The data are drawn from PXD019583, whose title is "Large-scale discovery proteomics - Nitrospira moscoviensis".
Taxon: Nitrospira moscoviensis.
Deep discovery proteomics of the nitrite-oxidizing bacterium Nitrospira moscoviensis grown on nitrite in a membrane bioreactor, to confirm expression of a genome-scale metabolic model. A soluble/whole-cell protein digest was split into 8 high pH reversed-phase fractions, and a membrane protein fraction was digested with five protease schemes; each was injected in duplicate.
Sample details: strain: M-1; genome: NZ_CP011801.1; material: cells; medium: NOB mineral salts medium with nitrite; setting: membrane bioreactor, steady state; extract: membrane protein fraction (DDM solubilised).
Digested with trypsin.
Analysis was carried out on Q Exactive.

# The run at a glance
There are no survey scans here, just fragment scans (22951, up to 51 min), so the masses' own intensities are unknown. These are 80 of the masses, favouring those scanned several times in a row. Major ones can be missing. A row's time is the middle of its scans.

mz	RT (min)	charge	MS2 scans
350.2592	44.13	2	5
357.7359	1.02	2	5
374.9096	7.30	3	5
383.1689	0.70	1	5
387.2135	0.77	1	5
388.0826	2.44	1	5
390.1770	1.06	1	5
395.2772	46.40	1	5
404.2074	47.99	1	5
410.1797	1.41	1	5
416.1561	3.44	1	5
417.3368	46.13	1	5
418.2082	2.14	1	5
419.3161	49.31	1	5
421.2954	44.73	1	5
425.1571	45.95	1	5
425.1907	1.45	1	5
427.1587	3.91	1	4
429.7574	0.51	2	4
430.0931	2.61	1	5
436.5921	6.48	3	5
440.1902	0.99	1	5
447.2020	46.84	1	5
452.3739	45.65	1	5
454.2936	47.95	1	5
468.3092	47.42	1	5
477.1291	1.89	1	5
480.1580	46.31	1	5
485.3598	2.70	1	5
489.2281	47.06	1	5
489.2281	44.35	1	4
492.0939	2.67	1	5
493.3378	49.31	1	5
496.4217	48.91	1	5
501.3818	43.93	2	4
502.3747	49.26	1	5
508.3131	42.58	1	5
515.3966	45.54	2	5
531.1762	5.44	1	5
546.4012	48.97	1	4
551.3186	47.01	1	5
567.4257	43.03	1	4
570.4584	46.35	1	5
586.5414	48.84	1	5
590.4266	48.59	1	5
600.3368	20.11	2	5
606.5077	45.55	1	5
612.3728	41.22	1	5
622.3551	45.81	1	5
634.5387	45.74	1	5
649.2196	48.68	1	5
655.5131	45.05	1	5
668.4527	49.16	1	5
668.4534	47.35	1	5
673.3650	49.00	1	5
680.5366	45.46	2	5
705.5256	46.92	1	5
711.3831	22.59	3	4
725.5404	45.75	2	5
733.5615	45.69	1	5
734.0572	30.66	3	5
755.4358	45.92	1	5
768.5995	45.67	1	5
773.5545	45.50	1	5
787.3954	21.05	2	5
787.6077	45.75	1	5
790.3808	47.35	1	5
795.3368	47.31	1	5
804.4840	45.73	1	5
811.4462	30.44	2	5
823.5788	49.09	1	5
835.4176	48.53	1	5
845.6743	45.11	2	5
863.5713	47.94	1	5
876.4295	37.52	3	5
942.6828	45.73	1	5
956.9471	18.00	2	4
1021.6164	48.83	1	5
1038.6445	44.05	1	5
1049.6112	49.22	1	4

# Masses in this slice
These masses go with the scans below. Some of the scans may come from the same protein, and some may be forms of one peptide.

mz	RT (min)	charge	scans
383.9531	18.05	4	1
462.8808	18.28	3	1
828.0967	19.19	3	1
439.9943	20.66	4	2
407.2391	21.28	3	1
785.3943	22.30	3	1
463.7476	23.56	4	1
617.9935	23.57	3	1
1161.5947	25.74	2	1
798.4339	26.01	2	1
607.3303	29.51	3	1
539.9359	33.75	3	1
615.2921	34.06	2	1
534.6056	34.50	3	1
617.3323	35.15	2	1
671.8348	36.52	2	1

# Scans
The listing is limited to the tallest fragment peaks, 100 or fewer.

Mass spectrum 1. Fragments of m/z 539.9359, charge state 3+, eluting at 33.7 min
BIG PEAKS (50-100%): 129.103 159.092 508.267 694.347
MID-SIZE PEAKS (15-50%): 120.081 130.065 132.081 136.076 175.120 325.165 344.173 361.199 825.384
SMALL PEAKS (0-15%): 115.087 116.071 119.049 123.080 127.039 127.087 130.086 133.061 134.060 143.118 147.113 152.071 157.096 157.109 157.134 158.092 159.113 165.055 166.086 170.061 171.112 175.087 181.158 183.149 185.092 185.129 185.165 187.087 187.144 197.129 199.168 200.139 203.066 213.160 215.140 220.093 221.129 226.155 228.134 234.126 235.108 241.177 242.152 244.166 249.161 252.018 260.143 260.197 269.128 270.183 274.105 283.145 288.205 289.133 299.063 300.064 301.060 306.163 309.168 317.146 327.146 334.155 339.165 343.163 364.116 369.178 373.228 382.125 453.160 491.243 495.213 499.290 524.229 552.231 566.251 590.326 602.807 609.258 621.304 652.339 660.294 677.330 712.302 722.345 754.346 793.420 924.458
Assignment: M(ox)KLYSDAVWFWR, probability 0.98
Source protein: Putative Cytochrome c (NITMOv2_0731, A0A0K2G980)
Annotation: 159.092 Imm-W; 694.347 y4; 508.267 y3; 175.120 y1; 120.081 Imm-F; 136.076 Imm-Y; 361.199 y2; 825.384 b7; 344.173 y2-NH3; 306.163 int. WF-CO; 722.345 b11++; 158.092 y1-NH3; 793.420 y5; 143.118 int. AV-CO; 334.155 int. WF; 491.243 y3-NH3; 924.458 b8; 171.112 int. AV; 339.165 y4-NH3++; 754.346 b6; 203.066 int. SD; 621.304 b5-H2O; 274.105 int. SDA; 157.109 y1-H2O

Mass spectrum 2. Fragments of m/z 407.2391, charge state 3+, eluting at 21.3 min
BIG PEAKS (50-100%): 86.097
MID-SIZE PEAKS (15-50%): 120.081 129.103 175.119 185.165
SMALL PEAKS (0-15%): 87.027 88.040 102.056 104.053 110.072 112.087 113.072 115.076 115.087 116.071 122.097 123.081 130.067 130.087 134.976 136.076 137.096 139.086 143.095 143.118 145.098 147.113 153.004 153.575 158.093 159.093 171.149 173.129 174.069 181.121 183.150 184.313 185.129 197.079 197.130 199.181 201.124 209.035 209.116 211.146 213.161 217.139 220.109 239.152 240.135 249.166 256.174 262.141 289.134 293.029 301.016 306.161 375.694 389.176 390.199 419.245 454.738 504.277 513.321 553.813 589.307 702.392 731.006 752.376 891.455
Assignment: LVVRGEFLMR, probability 0.99
Source protein: Large ribosomal subunit protein uL16 (rplP, A0A0K2G9J2)
Annotation: 86.097 Imm-L/I; 175.119 y1; 185.165 a2; 120.081 Imm-F; 504.277 y8++; 553.813 y9++; 104.053 Imm-M; 752.376 y6; 112.087 Imm-R-NH3; 158.093 y1-NH3; 289.134 y2-NH3; 306.161 y2; 891.455 y7-NH3; 419.245 y3; 213.161 b2; 454.738 y7++; 102.056 Imm-E

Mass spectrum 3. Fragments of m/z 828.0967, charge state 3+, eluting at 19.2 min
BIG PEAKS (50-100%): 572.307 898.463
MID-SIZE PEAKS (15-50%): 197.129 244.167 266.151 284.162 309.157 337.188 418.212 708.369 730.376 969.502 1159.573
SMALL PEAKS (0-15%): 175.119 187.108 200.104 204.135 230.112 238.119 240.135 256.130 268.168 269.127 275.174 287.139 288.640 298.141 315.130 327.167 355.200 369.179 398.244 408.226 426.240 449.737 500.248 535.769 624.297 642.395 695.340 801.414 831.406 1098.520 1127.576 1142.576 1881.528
Assignment: KAW(diox)VDAGAVSAAPVSAAPASAPAEAGK, probability 0.35
Source protein: Putative Cytochrome c (NITMOv2_0731, A0A0K2G980), if the peptide is right
Annotation: 898.463 y10; 572.307 y6; 266.151 int. PVS-H2O; 1159.573 b12; 197.129 int. PV; 284.162 int. PVS; 418.212 b3; 730.376 y8; 969.502 y11; 355.200 int. APVS; 369.179 int. APAE; 801.414 y9; 426.240 int. PVSAA; 275.174 y3; 327.167 int. SAAP; 449.737 y10++; 315.130 int. DAGA; 500.248 b4-NH3; 1127.576 y13; 240.135 int. AAP; 238.119 int. PAS-H2O; 535.769 b11-H2O++; 298.141 int. PAE; 230.112 int. SAA; 831.406 b8; 256.130 int. PAS; 187.108 y2-NH3; 204.135 y2; 200.104 int. AGA; 268.168 int. APV

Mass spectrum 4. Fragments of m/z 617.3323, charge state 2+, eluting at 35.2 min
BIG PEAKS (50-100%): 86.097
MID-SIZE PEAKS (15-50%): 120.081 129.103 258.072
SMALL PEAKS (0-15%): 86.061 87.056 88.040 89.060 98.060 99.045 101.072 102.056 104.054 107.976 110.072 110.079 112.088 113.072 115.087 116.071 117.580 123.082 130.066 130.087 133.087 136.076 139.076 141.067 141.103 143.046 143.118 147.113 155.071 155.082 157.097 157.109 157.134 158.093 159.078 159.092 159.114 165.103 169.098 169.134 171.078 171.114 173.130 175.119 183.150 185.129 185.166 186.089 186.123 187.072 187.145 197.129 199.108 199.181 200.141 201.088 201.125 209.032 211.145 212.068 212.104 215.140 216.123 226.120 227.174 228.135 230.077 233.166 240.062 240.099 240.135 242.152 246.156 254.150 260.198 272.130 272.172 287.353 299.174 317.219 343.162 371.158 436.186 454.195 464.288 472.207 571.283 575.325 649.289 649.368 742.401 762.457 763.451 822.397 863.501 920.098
Assignment: (fo)-GGDITLGQFGLK, probability 0.85
Source protein: Large ribosomal subunit protein uL16 (rplP, A0A0K2G9J2)
Annotation: 86.097 Imm-L/I; 120.081 Imm-F; 129.103 y1-H2O; 258.072 b3; 649.368 y6; 454.195 b5-H2O; 863.501 y8; 147.113 y1; 464.288 y4; 197.129 int. IT-H2O; 317.219 y3; 762.457 y7; 230.077 a3; 215.140 int. IT; 187.145 int. IT-CO; 88.040 Imm-D; 472.207 b5; 101.072 Imm-Q; 143.046 b2; 343.162 a4; 143.118 int. LG-CO; 186.089 int. GQ; 171.114 int. LG; 130.087 y1-NH3; 371.158 b4; 299.174 int. LGQ; 158.093 int. GQ-CO; 260.198 y2; 240.062 b3-H2O; 575.325 y5-NH3

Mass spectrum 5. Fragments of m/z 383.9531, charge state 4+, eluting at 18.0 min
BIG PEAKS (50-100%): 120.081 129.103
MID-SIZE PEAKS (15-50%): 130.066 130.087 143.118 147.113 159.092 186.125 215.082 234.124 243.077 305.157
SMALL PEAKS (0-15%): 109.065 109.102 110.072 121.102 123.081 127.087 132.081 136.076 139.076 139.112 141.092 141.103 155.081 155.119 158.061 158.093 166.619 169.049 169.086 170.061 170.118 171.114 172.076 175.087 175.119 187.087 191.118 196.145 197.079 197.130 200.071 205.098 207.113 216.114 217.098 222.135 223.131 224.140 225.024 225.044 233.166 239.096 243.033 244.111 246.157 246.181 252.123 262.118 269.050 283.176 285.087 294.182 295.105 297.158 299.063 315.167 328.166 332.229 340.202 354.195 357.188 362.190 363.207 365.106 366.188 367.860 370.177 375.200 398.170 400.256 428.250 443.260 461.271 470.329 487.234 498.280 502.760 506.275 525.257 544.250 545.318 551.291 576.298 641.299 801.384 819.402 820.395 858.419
Assignment: NFGLPGKGWDEGKK, probability 0.99
Source protein: Putative Cytochrome c (NITMOv2_0731, A0A0K2G980)
Annotation: 129.103 y1-H2O; 120.081 Imm-F; 147.113 y1; 159.092 Imm-W; 130.087 y1-NH3; 234.124 a2; 551.291 y10++; 332.229 y3; 819.402 y7; 461.271 y4; 222.135 y4-H2O++; 283.176 int. PGK; 443.260 y4-H2O; 576.298 y5; 367.860 y10+++; 315.167 int. EGK; 641.299 int. PGKGWD; 262.118 b2; 502.760 y9++; 297.158 int. EGK-H2O; 244.111 b2-H2O; 166.619 y3++; 801.384 y7-H2O

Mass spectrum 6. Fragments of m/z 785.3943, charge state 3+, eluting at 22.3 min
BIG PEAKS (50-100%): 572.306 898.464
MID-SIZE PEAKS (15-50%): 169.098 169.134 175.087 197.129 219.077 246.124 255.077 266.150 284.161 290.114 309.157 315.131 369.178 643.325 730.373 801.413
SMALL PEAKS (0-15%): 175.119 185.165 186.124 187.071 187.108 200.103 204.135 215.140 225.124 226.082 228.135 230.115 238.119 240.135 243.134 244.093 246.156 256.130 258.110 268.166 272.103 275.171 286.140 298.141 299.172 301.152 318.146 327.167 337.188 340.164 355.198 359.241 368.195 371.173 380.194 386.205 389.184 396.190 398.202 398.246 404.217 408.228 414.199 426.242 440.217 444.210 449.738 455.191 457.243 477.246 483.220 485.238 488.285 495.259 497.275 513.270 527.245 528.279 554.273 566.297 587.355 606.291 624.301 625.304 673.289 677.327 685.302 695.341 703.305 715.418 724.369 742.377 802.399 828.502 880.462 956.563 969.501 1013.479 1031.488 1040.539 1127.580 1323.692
Assignment: AW(diox)VDAGAVSAAPVSAAPASAPAEAGK, probability 0.90
Source protein: Putative Cytochrome c (NITMOv2_0731, A0A0K2G980)
Annotation: 898.464 y10; 572.306 y6; 266.150 int. PVS-H2O; 290.114 b2; 730.373 y8; 369.178 int. APAE; 284.161 int. PVS; 801.413 y9; 315.131 int. DAGA; 275.171 y3; 327.167 int. SAAP; 355.198 int. APVS; 969.501 y11; 298.141 int. PAE; 449.738 y10++; 272.103 b2-H2O; 244.093 int. DAG; 1031.488 b11; 495.259 int. PASAPA; 1127.580 y13; 230.115 int. SAA; 703.305 b7; 256.130 int. PAS; 240.135 int. AAP; 1323.692 y15; 238.119 int. PAS-H2O; 299.172 int. AGAV; 286.140 int. VDA; 404.217 y4; 457.243 y5-H2O; 386.205 y4-H2O; 186.124 y2-H2O; 204.135 y2; 228.135 int. GAV; 187.108 y2-NH3; 389.184 b3; 880.462 y10-H2O; 1013.479 b11-H2O; 268.166 int. APV; 685.302 b7-H2O; 371.173 b3-H2O; 258.110 int. EAG; 200.103 int. AGA; 1040.539 y12

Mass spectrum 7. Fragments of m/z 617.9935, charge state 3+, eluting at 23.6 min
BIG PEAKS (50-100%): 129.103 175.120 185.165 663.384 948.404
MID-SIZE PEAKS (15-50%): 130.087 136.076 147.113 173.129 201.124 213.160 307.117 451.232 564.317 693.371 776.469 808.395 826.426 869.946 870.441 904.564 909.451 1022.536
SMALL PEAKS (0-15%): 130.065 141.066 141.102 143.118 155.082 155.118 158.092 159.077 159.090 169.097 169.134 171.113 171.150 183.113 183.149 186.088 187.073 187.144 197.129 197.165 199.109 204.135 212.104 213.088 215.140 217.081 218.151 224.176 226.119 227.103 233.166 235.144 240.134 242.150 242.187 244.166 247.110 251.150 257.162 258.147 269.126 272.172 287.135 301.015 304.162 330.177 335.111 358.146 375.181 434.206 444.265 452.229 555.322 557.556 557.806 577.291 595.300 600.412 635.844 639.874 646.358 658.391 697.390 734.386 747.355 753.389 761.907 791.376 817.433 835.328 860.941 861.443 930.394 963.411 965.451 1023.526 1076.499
Assignment: LSEEDRW(diox)KLVLFER, probability 0.90
Source protein: Putative Cytochrome c (NITMOv2_0731, A0A0K2G980)
Annotation: 175.120 y1; 663.384 y5; 948.404 b7; 564.317 y4; 776.469 y6; 870.441 y13++ M+1; 173.129 a2; 869.946 y13++; 451.232 y3; 201.124 b2; 826.426 y12++; 904.564 y7; 183.113 b2-H2O; 639.874 y9++; 158.092 y1-NH3; 761.907 y11++; 595.300 b9++; 697.390 y10++; 226.119 y3++; 1076.499 b8; 304.162 y2; 930.394 b7-H2O; 434.206 y3-NH3; 287.135 y2-NH3; 860.941 y13-H2O++; 753.389 y11-NH3++; 646.358 y5-NH3; 159.090 Imm-W

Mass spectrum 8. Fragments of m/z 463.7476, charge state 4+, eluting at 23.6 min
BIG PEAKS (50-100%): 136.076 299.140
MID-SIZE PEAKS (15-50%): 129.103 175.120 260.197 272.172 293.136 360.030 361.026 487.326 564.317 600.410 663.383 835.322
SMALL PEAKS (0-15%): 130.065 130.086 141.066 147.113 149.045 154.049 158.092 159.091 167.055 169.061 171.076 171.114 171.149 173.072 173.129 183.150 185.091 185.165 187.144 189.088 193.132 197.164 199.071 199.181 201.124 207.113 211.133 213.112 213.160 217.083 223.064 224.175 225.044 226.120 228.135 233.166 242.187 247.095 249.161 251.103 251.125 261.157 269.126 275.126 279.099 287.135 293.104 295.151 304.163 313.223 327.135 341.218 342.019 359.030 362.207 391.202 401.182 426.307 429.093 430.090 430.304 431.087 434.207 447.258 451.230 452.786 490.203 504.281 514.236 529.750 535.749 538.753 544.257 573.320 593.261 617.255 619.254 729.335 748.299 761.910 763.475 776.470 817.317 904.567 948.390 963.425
The same neutral mass as scan 7, in a different charge state and at about the same time. The peaks in common include that scan's y2, y3, y3++, y4, y5, y6, y7 and y11++.
Assignment: LSEEDRW(diox)KLVLFER, probability 0.85
Source protein: Putative Cytochrome c (NITMOv2_0731, A0A0K2G980)
Annotation: 663.383 y5; 564.317 y4; 175.120 y1; 451.230 y3; 776.470 y6; 173.129 a2; 304.163 y2; 201.124 b2; 434.207 y3-NH3; 287.135 y2-NH3; 158.092 y1-NH3; 761.910 y11++; 538.753 b8++; 529.750 b8-H2O++; 904.567 y7; 226.120 y3++; 159.091 Imm-W; 452.786 y7++

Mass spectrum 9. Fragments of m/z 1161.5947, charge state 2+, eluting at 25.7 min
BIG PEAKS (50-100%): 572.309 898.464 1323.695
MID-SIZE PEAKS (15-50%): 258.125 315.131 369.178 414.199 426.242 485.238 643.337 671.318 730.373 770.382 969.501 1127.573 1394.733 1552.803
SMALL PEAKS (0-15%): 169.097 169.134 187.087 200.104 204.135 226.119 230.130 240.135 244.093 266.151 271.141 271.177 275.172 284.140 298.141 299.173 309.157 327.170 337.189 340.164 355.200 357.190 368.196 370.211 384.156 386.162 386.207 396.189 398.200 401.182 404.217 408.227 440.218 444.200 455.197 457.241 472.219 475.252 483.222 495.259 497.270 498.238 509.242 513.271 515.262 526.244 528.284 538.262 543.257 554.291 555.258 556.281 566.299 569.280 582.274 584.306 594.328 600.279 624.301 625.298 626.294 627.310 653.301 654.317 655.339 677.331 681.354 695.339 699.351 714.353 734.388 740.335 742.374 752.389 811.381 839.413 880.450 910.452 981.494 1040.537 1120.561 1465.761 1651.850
Compared with scan 6, this peptide measures about 31.99 Da lighter. Shared peaks include scan 6's y4, y6, y8, y10, y11, y12, y13 and y15. Moved by the same mass: that scan's b2 to 258.125, b3 to 357.190, b7 to 671.318.
Assignment: AWVDAGAVSAAPVSAAPASAPAEAGK, probability 0.99
Source protein: Putative Cytochrome c (NITMOv2_0731, A0A0K2G980)
Annotation: 572.309 y6; 898.464 y10; 1323.695 y15; 671.318 b7; 258.125 b2; 643.337 y7; 969.501 y11; 730.373 y8; 369.178 int. APAE; 315.131 int. DAGA; 1127.573 y13; 1552.803 y18; 1394.733 y16; 770.382 b8; 275.172 y3; 600.279 b6; 298.141 int. PAE; 653.301 b7-H2O; 554.291 y6-H2O; 472.219 b4; 1040.537 y12; 401.182 int. WVD; 204.135 y2; 880.450 y10-H2O; 543.257 b5; 404.217 y4; 169.097 int. AP; 230.130 a2; 386.207 y4-H2O; 299.173 int. AGAV; 200.104 int. AGA; 355.200 int. APVS; 515.262 a5; 457.241 y5-H2O; 1465.761 y17; 495.259 int. PASAPA; 910.452 b10-H2O; 475.252 y5; 244.093 int. DAG; 357.190 b3; 582.274 b6-H2O; 240.135 int. AAP; 1651.850 y19; 839.413 b9-H2O

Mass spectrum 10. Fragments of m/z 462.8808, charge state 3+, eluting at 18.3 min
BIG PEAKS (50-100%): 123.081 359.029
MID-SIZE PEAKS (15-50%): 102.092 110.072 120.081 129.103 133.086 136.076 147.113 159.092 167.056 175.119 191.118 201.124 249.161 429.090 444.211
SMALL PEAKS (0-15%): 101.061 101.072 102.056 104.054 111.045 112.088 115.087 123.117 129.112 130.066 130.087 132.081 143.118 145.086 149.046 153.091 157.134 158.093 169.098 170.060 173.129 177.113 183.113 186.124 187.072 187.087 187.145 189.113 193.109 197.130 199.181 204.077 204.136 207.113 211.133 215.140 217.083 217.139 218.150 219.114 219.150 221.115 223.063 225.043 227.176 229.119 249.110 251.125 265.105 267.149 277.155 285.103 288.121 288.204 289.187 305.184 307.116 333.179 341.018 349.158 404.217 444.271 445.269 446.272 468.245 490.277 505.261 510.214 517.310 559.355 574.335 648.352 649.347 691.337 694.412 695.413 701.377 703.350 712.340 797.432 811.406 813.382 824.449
Assignment: HM(ox)PAGWWTDAAK, probability 0.99
Source protein: Putative Cytochrome c (NITMOv2_0731, A0A0K2G980)
Annotation: 129.103 y1-H2O; 159.092 Imm-W; 147.113 y1; 201.124 y2-NH3; 110.072 Imm-H; 130.087 y1-NH3; 285.103 b2; 104.054 Imm-M; 505.261 y5; 289.187 y3; 404.217 y4; 218.150 y2; 510.214 b5; 691.337 y6

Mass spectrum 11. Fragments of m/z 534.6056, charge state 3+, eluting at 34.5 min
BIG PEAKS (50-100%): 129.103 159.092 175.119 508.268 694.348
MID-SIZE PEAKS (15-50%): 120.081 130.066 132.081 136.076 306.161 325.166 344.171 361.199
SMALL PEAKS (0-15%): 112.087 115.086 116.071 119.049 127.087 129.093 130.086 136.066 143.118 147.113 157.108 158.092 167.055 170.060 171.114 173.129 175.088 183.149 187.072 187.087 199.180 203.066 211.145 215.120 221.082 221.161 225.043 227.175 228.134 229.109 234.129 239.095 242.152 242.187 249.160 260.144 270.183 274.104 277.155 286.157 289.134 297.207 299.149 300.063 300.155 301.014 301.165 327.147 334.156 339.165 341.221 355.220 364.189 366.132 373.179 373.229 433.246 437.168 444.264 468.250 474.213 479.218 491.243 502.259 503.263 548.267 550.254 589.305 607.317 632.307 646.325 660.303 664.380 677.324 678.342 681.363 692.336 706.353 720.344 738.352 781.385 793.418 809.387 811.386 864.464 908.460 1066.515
Relative to scan 1, the neutral mass is about 15.99 Da lighter. Shared peaks include that scan's y1, y2, y3, y4 and y5. Moved by the same mass: scan 1's b6 to 738.352, b7 to 809.387, b8 to 908.460.
Assignment: MKLYSDAVWFWR, probability 0.99
Source protein: Putative Cytochrome c (NITMOv2_0731, A0A0K2G980)
Annotation: 694.348 y4; 159.092 Imm-W; 508.268 y3; 175.119 y1; 136.076 Imm-Y; 120.081 Imm-F; 361.199 y2; 344.171 y2-NH3; 306.161 int. WF-CO; 809.387 b7; 334.156 int. WF; 793.418 y5; 260.144 b2; 158.092 y1-NH3; 373.229 b3; 274.104 int. SDA; 249.160 int. LY-CO; 738.352 b6; 677.324 y4-NH3; 491.243 y3-NH3; 277.155 int. LY; 908.460 b8; 143.118 int. AV-CO; 437.168 int. YSDA; 864.464 y6; 157.108 y1-H2O; 203.066 int. SD; 366.132 int. YSD; 339.165 y4-NH3++; 171.114 int. AV; 187.072 int. DA; 112.087 Imm-R-NH3; 286.157 int. VW; 355.220 b3-H2O; 720.344 b6-H2O; 364.189 int. LYS; 1066.515 y8; 479.218 int. LYSD; 242.187 int. KL

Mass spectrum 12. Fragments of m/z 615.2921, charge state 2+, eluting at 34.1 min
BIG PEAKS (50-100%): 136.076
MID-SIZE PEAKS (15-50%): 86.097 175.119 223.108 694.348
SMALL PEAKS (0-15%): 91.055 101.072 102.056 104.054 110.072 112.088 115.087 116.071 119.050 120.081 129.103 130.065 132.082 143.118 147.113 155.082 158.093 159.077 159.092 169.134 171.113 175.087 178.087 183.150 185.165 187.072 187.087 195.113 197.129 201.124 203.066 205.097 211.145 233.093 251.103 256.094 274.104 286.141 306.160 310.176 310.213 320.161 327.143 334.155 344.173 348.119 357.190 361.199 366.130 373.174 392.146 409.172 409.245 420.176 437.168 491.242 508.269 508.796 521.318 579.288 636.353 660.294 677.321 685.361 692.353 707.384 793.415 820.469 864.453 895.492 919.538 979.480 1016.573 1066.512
Against scan 11, this peptide measures about 372.23 Da lighter. Shared peaks include scan 11's y1, y2, y3, y4, y5, y6 and y8. Moved by the same mass: that scan's b6 to 366.130 (b3 here), b7 to 437.168 (b4 here).
Assignment: YSDAVWFWR, probability 0.99
Source protein: Putative Cytochrome c (NITMOv2_0731, A0A0K2G980)
Annotation: 136.076 Imm-Y; 694.348 y4; 223.108 a2; 175.119 y1; 366.130 b3; 979.480 y7; 864.453 y6; 159.092 Imm-W; 508.269 y3; 793.415 y5; 1066.512 y8; 274.104 int. SDA; 344.173 y2-NH3; 251.103 b2; 120.081 Imm-F; 348.119 b3-H2O; 361.199 y2; 334.155 int. WF; 187.072 int. DA; 491.242 y3-NH3; 306.160 int. WF-CO; 437.168 b4; 143.118 int. AV-CO; 158.093 y1-NH3; 373.174 int. SDAV; 171.113 int. AV; 233.093 b2-H2O; 677.321 y4-NH3; 159.077 int. DA-CO; 286.141 int. DAV; 112.088 Imm-R-NH3; 357.190 int. AVW; 409.172 a4; 203.066 int. SD; 256.094 int. SDA-H2O

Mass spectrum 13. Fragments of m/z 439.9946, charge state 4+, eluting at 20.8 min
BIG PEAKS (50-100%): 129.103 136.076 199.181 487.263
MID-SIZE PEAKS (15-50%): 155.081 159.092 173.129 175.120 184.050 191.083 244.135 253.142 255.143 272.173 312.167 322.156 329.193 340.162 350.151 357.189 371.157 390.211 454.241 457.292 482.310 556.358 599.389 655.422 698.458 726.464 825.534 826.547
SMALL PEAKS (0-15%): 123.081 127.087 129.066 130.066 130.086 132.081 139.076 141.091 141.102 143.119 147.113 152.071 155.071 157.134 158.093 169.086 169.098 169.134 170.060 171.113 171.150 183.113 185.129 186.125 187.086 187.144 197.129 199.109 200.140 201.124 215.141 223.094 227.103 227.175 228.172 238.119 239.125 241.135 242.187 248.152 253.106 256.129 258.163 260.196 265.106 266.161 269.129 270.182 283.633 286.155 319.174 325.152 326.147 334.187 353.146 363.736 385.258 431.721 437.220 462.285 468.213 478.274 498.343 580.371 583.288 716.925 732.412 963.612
Assignment: GKGNPEYWVAVVKPGR, probability 0.98
Source protein: Large ribosomal subunit protein uL16 (rplP, A0A0K2G9J2)
Annotation: 136.076 Imm-Y; 175.120 y1; 159.092 Imm-W; 726.464 y7; 556.358 y5; 329.193 y3; 357.189 b4; 825.534 y8; 655.422 y6; 312.167 y3-NH3; 340.162 b4-NH3; 454.241 b5; 457.292 y4; 186.125 b2; 363.736 y7++; 583.288 b6; 270.182 int. VAV; 169.098 b2-NH3; 283.633 b6-NH3++; 158.093 y1-NH3; 437.220 b5-NH3
Probable second peptide in the scan: LLPGTDPVHKVTIIPR/4 at m/z 439.77, with 227.175 b2; 272.173 y2; 385.258 y3; 498.343 y4; 599.389 y5; 698.458 y6; 963.612 y8

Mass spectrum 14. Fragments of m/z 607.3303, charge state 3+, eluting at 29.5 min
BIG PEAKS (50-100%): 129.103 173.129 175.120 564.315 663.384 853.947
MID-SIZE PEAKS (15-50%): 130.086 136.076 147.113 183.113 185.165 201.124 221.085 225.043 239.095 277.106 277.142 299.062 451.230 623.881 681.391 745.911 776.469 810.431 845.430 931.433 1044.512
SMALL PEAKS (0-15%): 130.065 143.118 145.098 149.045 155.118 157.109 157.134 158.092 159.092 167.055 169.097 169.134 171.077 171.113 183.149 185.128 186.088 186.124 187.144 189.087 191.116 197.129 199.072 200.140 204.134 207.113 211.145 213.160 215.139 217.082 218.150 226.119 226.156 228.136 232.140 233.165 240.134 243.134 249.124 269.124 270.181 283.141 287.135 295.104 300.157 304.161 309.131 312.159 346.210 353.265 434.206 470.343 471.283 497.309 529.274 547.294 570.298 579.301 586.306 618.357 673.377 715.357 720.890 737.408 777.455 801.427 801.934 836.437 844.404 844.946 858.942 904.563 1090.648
Compared with scan 7, the neutral mass is about 31.99 Da lighter. The peaks in common include scan 7's y1, y2, y3, y3++, y4, y5, y6 and y7. Shifted by that mass, divided by the ion's charge: that scan's b8 to 1044.512, b9++ to 579.301, y9++ to 623.881, y10++ to 681.391, y11++ to 745.911.
Assignment: LSEEDRWKLVLFER, probability 0.99
Source protein: Putative Cytochrome c (NITMOv2_0731, A0A0K2G980)
Annotation: 175.120 y1; 853.947 y13++; 564.315 y4; 663.384 y5; 173.129 a2; 776.469 y6; 201.124 b2; 810.431 y12++; 451.230 y3; 623.881 y9++; 185.165 int. LV-CO; 845.430 y13-NH3++; 681.391 y10++; 183.113 b2-H2O; 1044.512 b8; 745.911 y11++; 159.092 Imm-W; 213.160 int. LV; 844.946 y13-H2O++; 217.082 int. SE; 904.563 y7; 434.206 y3-NH3; 158.092 y1-NH3; 801.934 y12-H2O++ M+1; 189.087 int. SE-CO; 287.135 y2-NH3; 1090.648 y8; 199.072 int. SE-H2O; 801.427 y12-H2O++; 226.119 y3++; 579.301 b9++; 570.298 b9-H2O++; 547.294 y4-NH3; 471.283 int. RWK; 312.159 b3-H2O; 157.109 y1-H2O; 304.161 y2

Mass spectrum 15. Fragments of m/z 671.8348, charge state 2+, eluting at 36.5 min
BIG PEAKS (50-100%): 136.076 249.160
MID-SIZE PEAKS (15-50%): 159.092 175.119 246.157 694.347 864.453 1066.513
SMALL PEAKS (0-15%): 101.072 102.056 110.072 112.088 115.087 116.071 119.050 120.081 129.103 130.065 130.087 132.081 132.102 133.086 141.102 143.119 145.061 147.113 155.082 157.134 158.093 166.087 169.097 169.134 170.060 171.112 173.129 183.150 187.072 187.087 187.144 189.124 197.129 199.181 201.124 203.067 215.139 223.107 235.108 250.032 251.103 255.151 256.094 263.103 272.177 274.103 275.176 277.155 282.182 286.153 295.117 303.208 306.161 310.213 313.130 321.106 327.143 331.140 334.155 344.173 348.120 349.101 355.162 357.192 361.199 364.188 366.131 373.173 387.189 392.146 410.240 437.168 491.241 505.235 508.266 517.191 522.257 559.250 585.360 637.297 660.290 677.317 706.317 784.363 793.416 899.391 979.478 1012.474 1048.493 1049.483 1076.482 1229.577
Relative to scan 12, the neutral mass is about 113.09 Da heavier. Shared peaks include scan 12's y1, y2, y3, y4, y5, y6, y7 and y8. Shifted by that mass: scan 12's b2 to 364.188 (b3 here).
Assignment: LYSDAVWFWR, probability 0.99
Source protein: Putative Cytochrome c (NITMOv2_0731, A0A0K2G980)
Annotation: 136.076 Imm-Y; 249.160 a2; 159.092 Imm-W; 1066.513 y8; 694.347 y4; 175.119 y1; 864.453 y6; 274.103 int. SDA; 508.266 y3; 277.155 b2; 793.416 y5; 344.173 y2-NH3; 120.081 Imm-F; 979.478 y7; 361.199 y2; 334.155 int. WF; 1229.577 y9; 373.173 int. SDAV; 491.241 y3-NH3; 158.093 y1-NH3; 366.131 int. YSD; 306.161 int. WF-CO; 251.103 int. YS; 677.317 y4-NH3; 437.168 int. YSDA; 203.067 int. SD; 348.120 int. YSD-H2O; 143.119 int. AV-CO; 223.107 int. YS-CO; 112.088 Imm-R-NH3; 187.072 int. DA; 171.112 int. AV; 357.192 int. AVW; 1048.493 y8-H2O; 1049.483 y8-NH3; 364.188 b3; 256.094 int. SDA-H2O

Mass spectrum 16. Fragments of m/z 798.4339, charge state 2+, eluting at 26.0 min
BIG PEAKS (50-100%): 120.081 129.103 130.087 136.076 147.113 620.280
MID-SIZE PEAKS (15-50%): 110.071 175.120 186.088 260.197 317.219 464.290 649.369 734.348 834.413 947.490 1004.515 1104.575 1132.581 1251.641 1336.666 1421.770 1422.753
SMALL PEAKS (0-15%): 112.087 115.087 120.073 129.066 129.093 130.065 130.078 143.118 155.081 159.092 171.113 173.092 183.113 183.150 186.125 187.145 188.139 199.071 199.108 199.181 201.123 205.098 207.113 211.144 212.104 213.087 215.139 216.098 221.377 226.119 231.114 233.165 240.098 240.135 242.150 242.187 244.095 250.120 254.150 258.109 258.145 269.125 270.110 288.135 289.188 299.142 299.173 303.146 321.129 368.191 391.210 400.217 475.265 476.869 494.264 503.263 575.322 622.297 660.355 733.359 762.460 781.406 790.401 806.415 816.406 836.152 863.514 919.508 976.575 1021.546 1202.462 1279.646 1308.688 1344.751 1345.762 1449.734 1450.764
Relative to scan 4, this peptide measures about 362.20 Da heavier. The peaks in common include scan 4's y1, y2, y3, y4, y6 and y7. Moved by the same mass: scan 4's b3 to 620.280 (b6 here), b4 to 733.359 (b7 here), b5 to 834.413 (b8 here).
Assignment: AYRGGDITLGQFGLK, probability 0.99
Source protein: Large ribosomal subunit protein uL16 (rplP, A0A0K2G9J2)
Annotation: 129.103 y1-H2O; 120.081 Imm-F; 147.113 y1; 620.280 b6; 130.087 y1-NH3; 136.076 Imm-Y; 317.219 y3; 1132.581 b11; 464.290 y4; 834.413 b8; 1336.666 b13; 649.369 y6; 260.197 y2; 1004.515 b10; 947.490 b9; 1104.575 a11; 186.088 int. GQ; 207.113 a2; 733.359 b7; 919.508 a9; 143.118 int. LG-CO; 205.098 int. FG; 391.210 b3; 171.113 int. LG; 816.406 b8-H2O; 976.575 y9; 299.173 int. LGQ; 187.145 int. IT-CO; 1449.734 b14; 1279.646 b12; 215.139 int. IT; 112.087 Imm-R-NH3; 806.415 a8; 575.322 y5-NH3; 762.460 y7; 242.187 y2-H2O; 400.217 int. TLGQ

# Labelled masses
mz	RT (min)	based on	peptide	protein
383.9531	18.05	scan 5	NFGLPGKGWDEGKK	Putative Cytochrome c (A0A0K2G980)
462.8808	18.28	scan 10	HM(ox)PAGWWTDAAK	Putative Cytochrome c (A0A0K2G980)
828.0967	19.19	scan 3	KAW(diox)VDAGAVSAAPVSAAPASAPAEAGK (only a guess)	Putative Cytochrome c (A0A0K2G980), if the peptide is right
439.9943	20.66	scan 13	GKGNPEYWVAVVKPGR	rplP
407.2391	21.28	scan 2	LVVRGEFLMR	rplP
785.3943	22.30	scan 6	AW(diox)VDAGAVSAAPVSAAPASAPAEAGK	Putative Cytochrome c (A0A0K2G980)
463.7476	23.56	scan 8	LSEEDRW(diox)KLVLFER	Putative Cytochrome c (A0A0K2G980)
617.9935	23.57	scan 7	LSEEDRW(diox)KLVLFER	Putative Cytochrome c (A0A0K2G980)
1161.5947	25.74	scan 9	AWVDAGAVSAAPVSAAPASAPAEAGK	Putative Cytochrome c (A0A0K2G980)
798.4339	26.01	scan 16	AYRGGDITLGQFGLK	rplP
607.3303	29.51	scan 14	LSEEDRWKLVLFER	Putative Cytochrome c (A0A0K2G980)
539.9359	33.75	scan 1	M(ox)KLYSDAVWFWR	Putative Cytochrome c (A0A0K2G980)
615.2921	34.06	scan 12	YSDAVWFWR	Putative Cytochrome c (A0A0K2G980)
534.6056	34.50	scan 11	MKLYSDAVWFWR	Putative Cytochrome c (A0A0K2G980)
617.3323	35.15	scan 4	(fo)-GGDITLGQFGLK	rplP
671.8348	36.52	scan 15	LYSDAVWFWR	Putative Cytochrome c (A0A0K2G980)

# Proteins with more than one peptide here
- Scans 1, 5, 6, 7, 8, 9, 10, 11, 12, 14 and 15: 7 peptides of Putative Cytochrome c (NITMOv2_0731, A0A0K2G980). These scans cover residues 48-59, 101-112 and 129-182 of its 182 residues. Scan 3 may belong here too.
- Scans 2, 4, 13 and 16: 4 peptides of Large ribosomal subunit protein uL16 (rplP, A0A0K2G9J2). These scans cover residues 21-35, 86-101 and 131-140 of its 144 residues.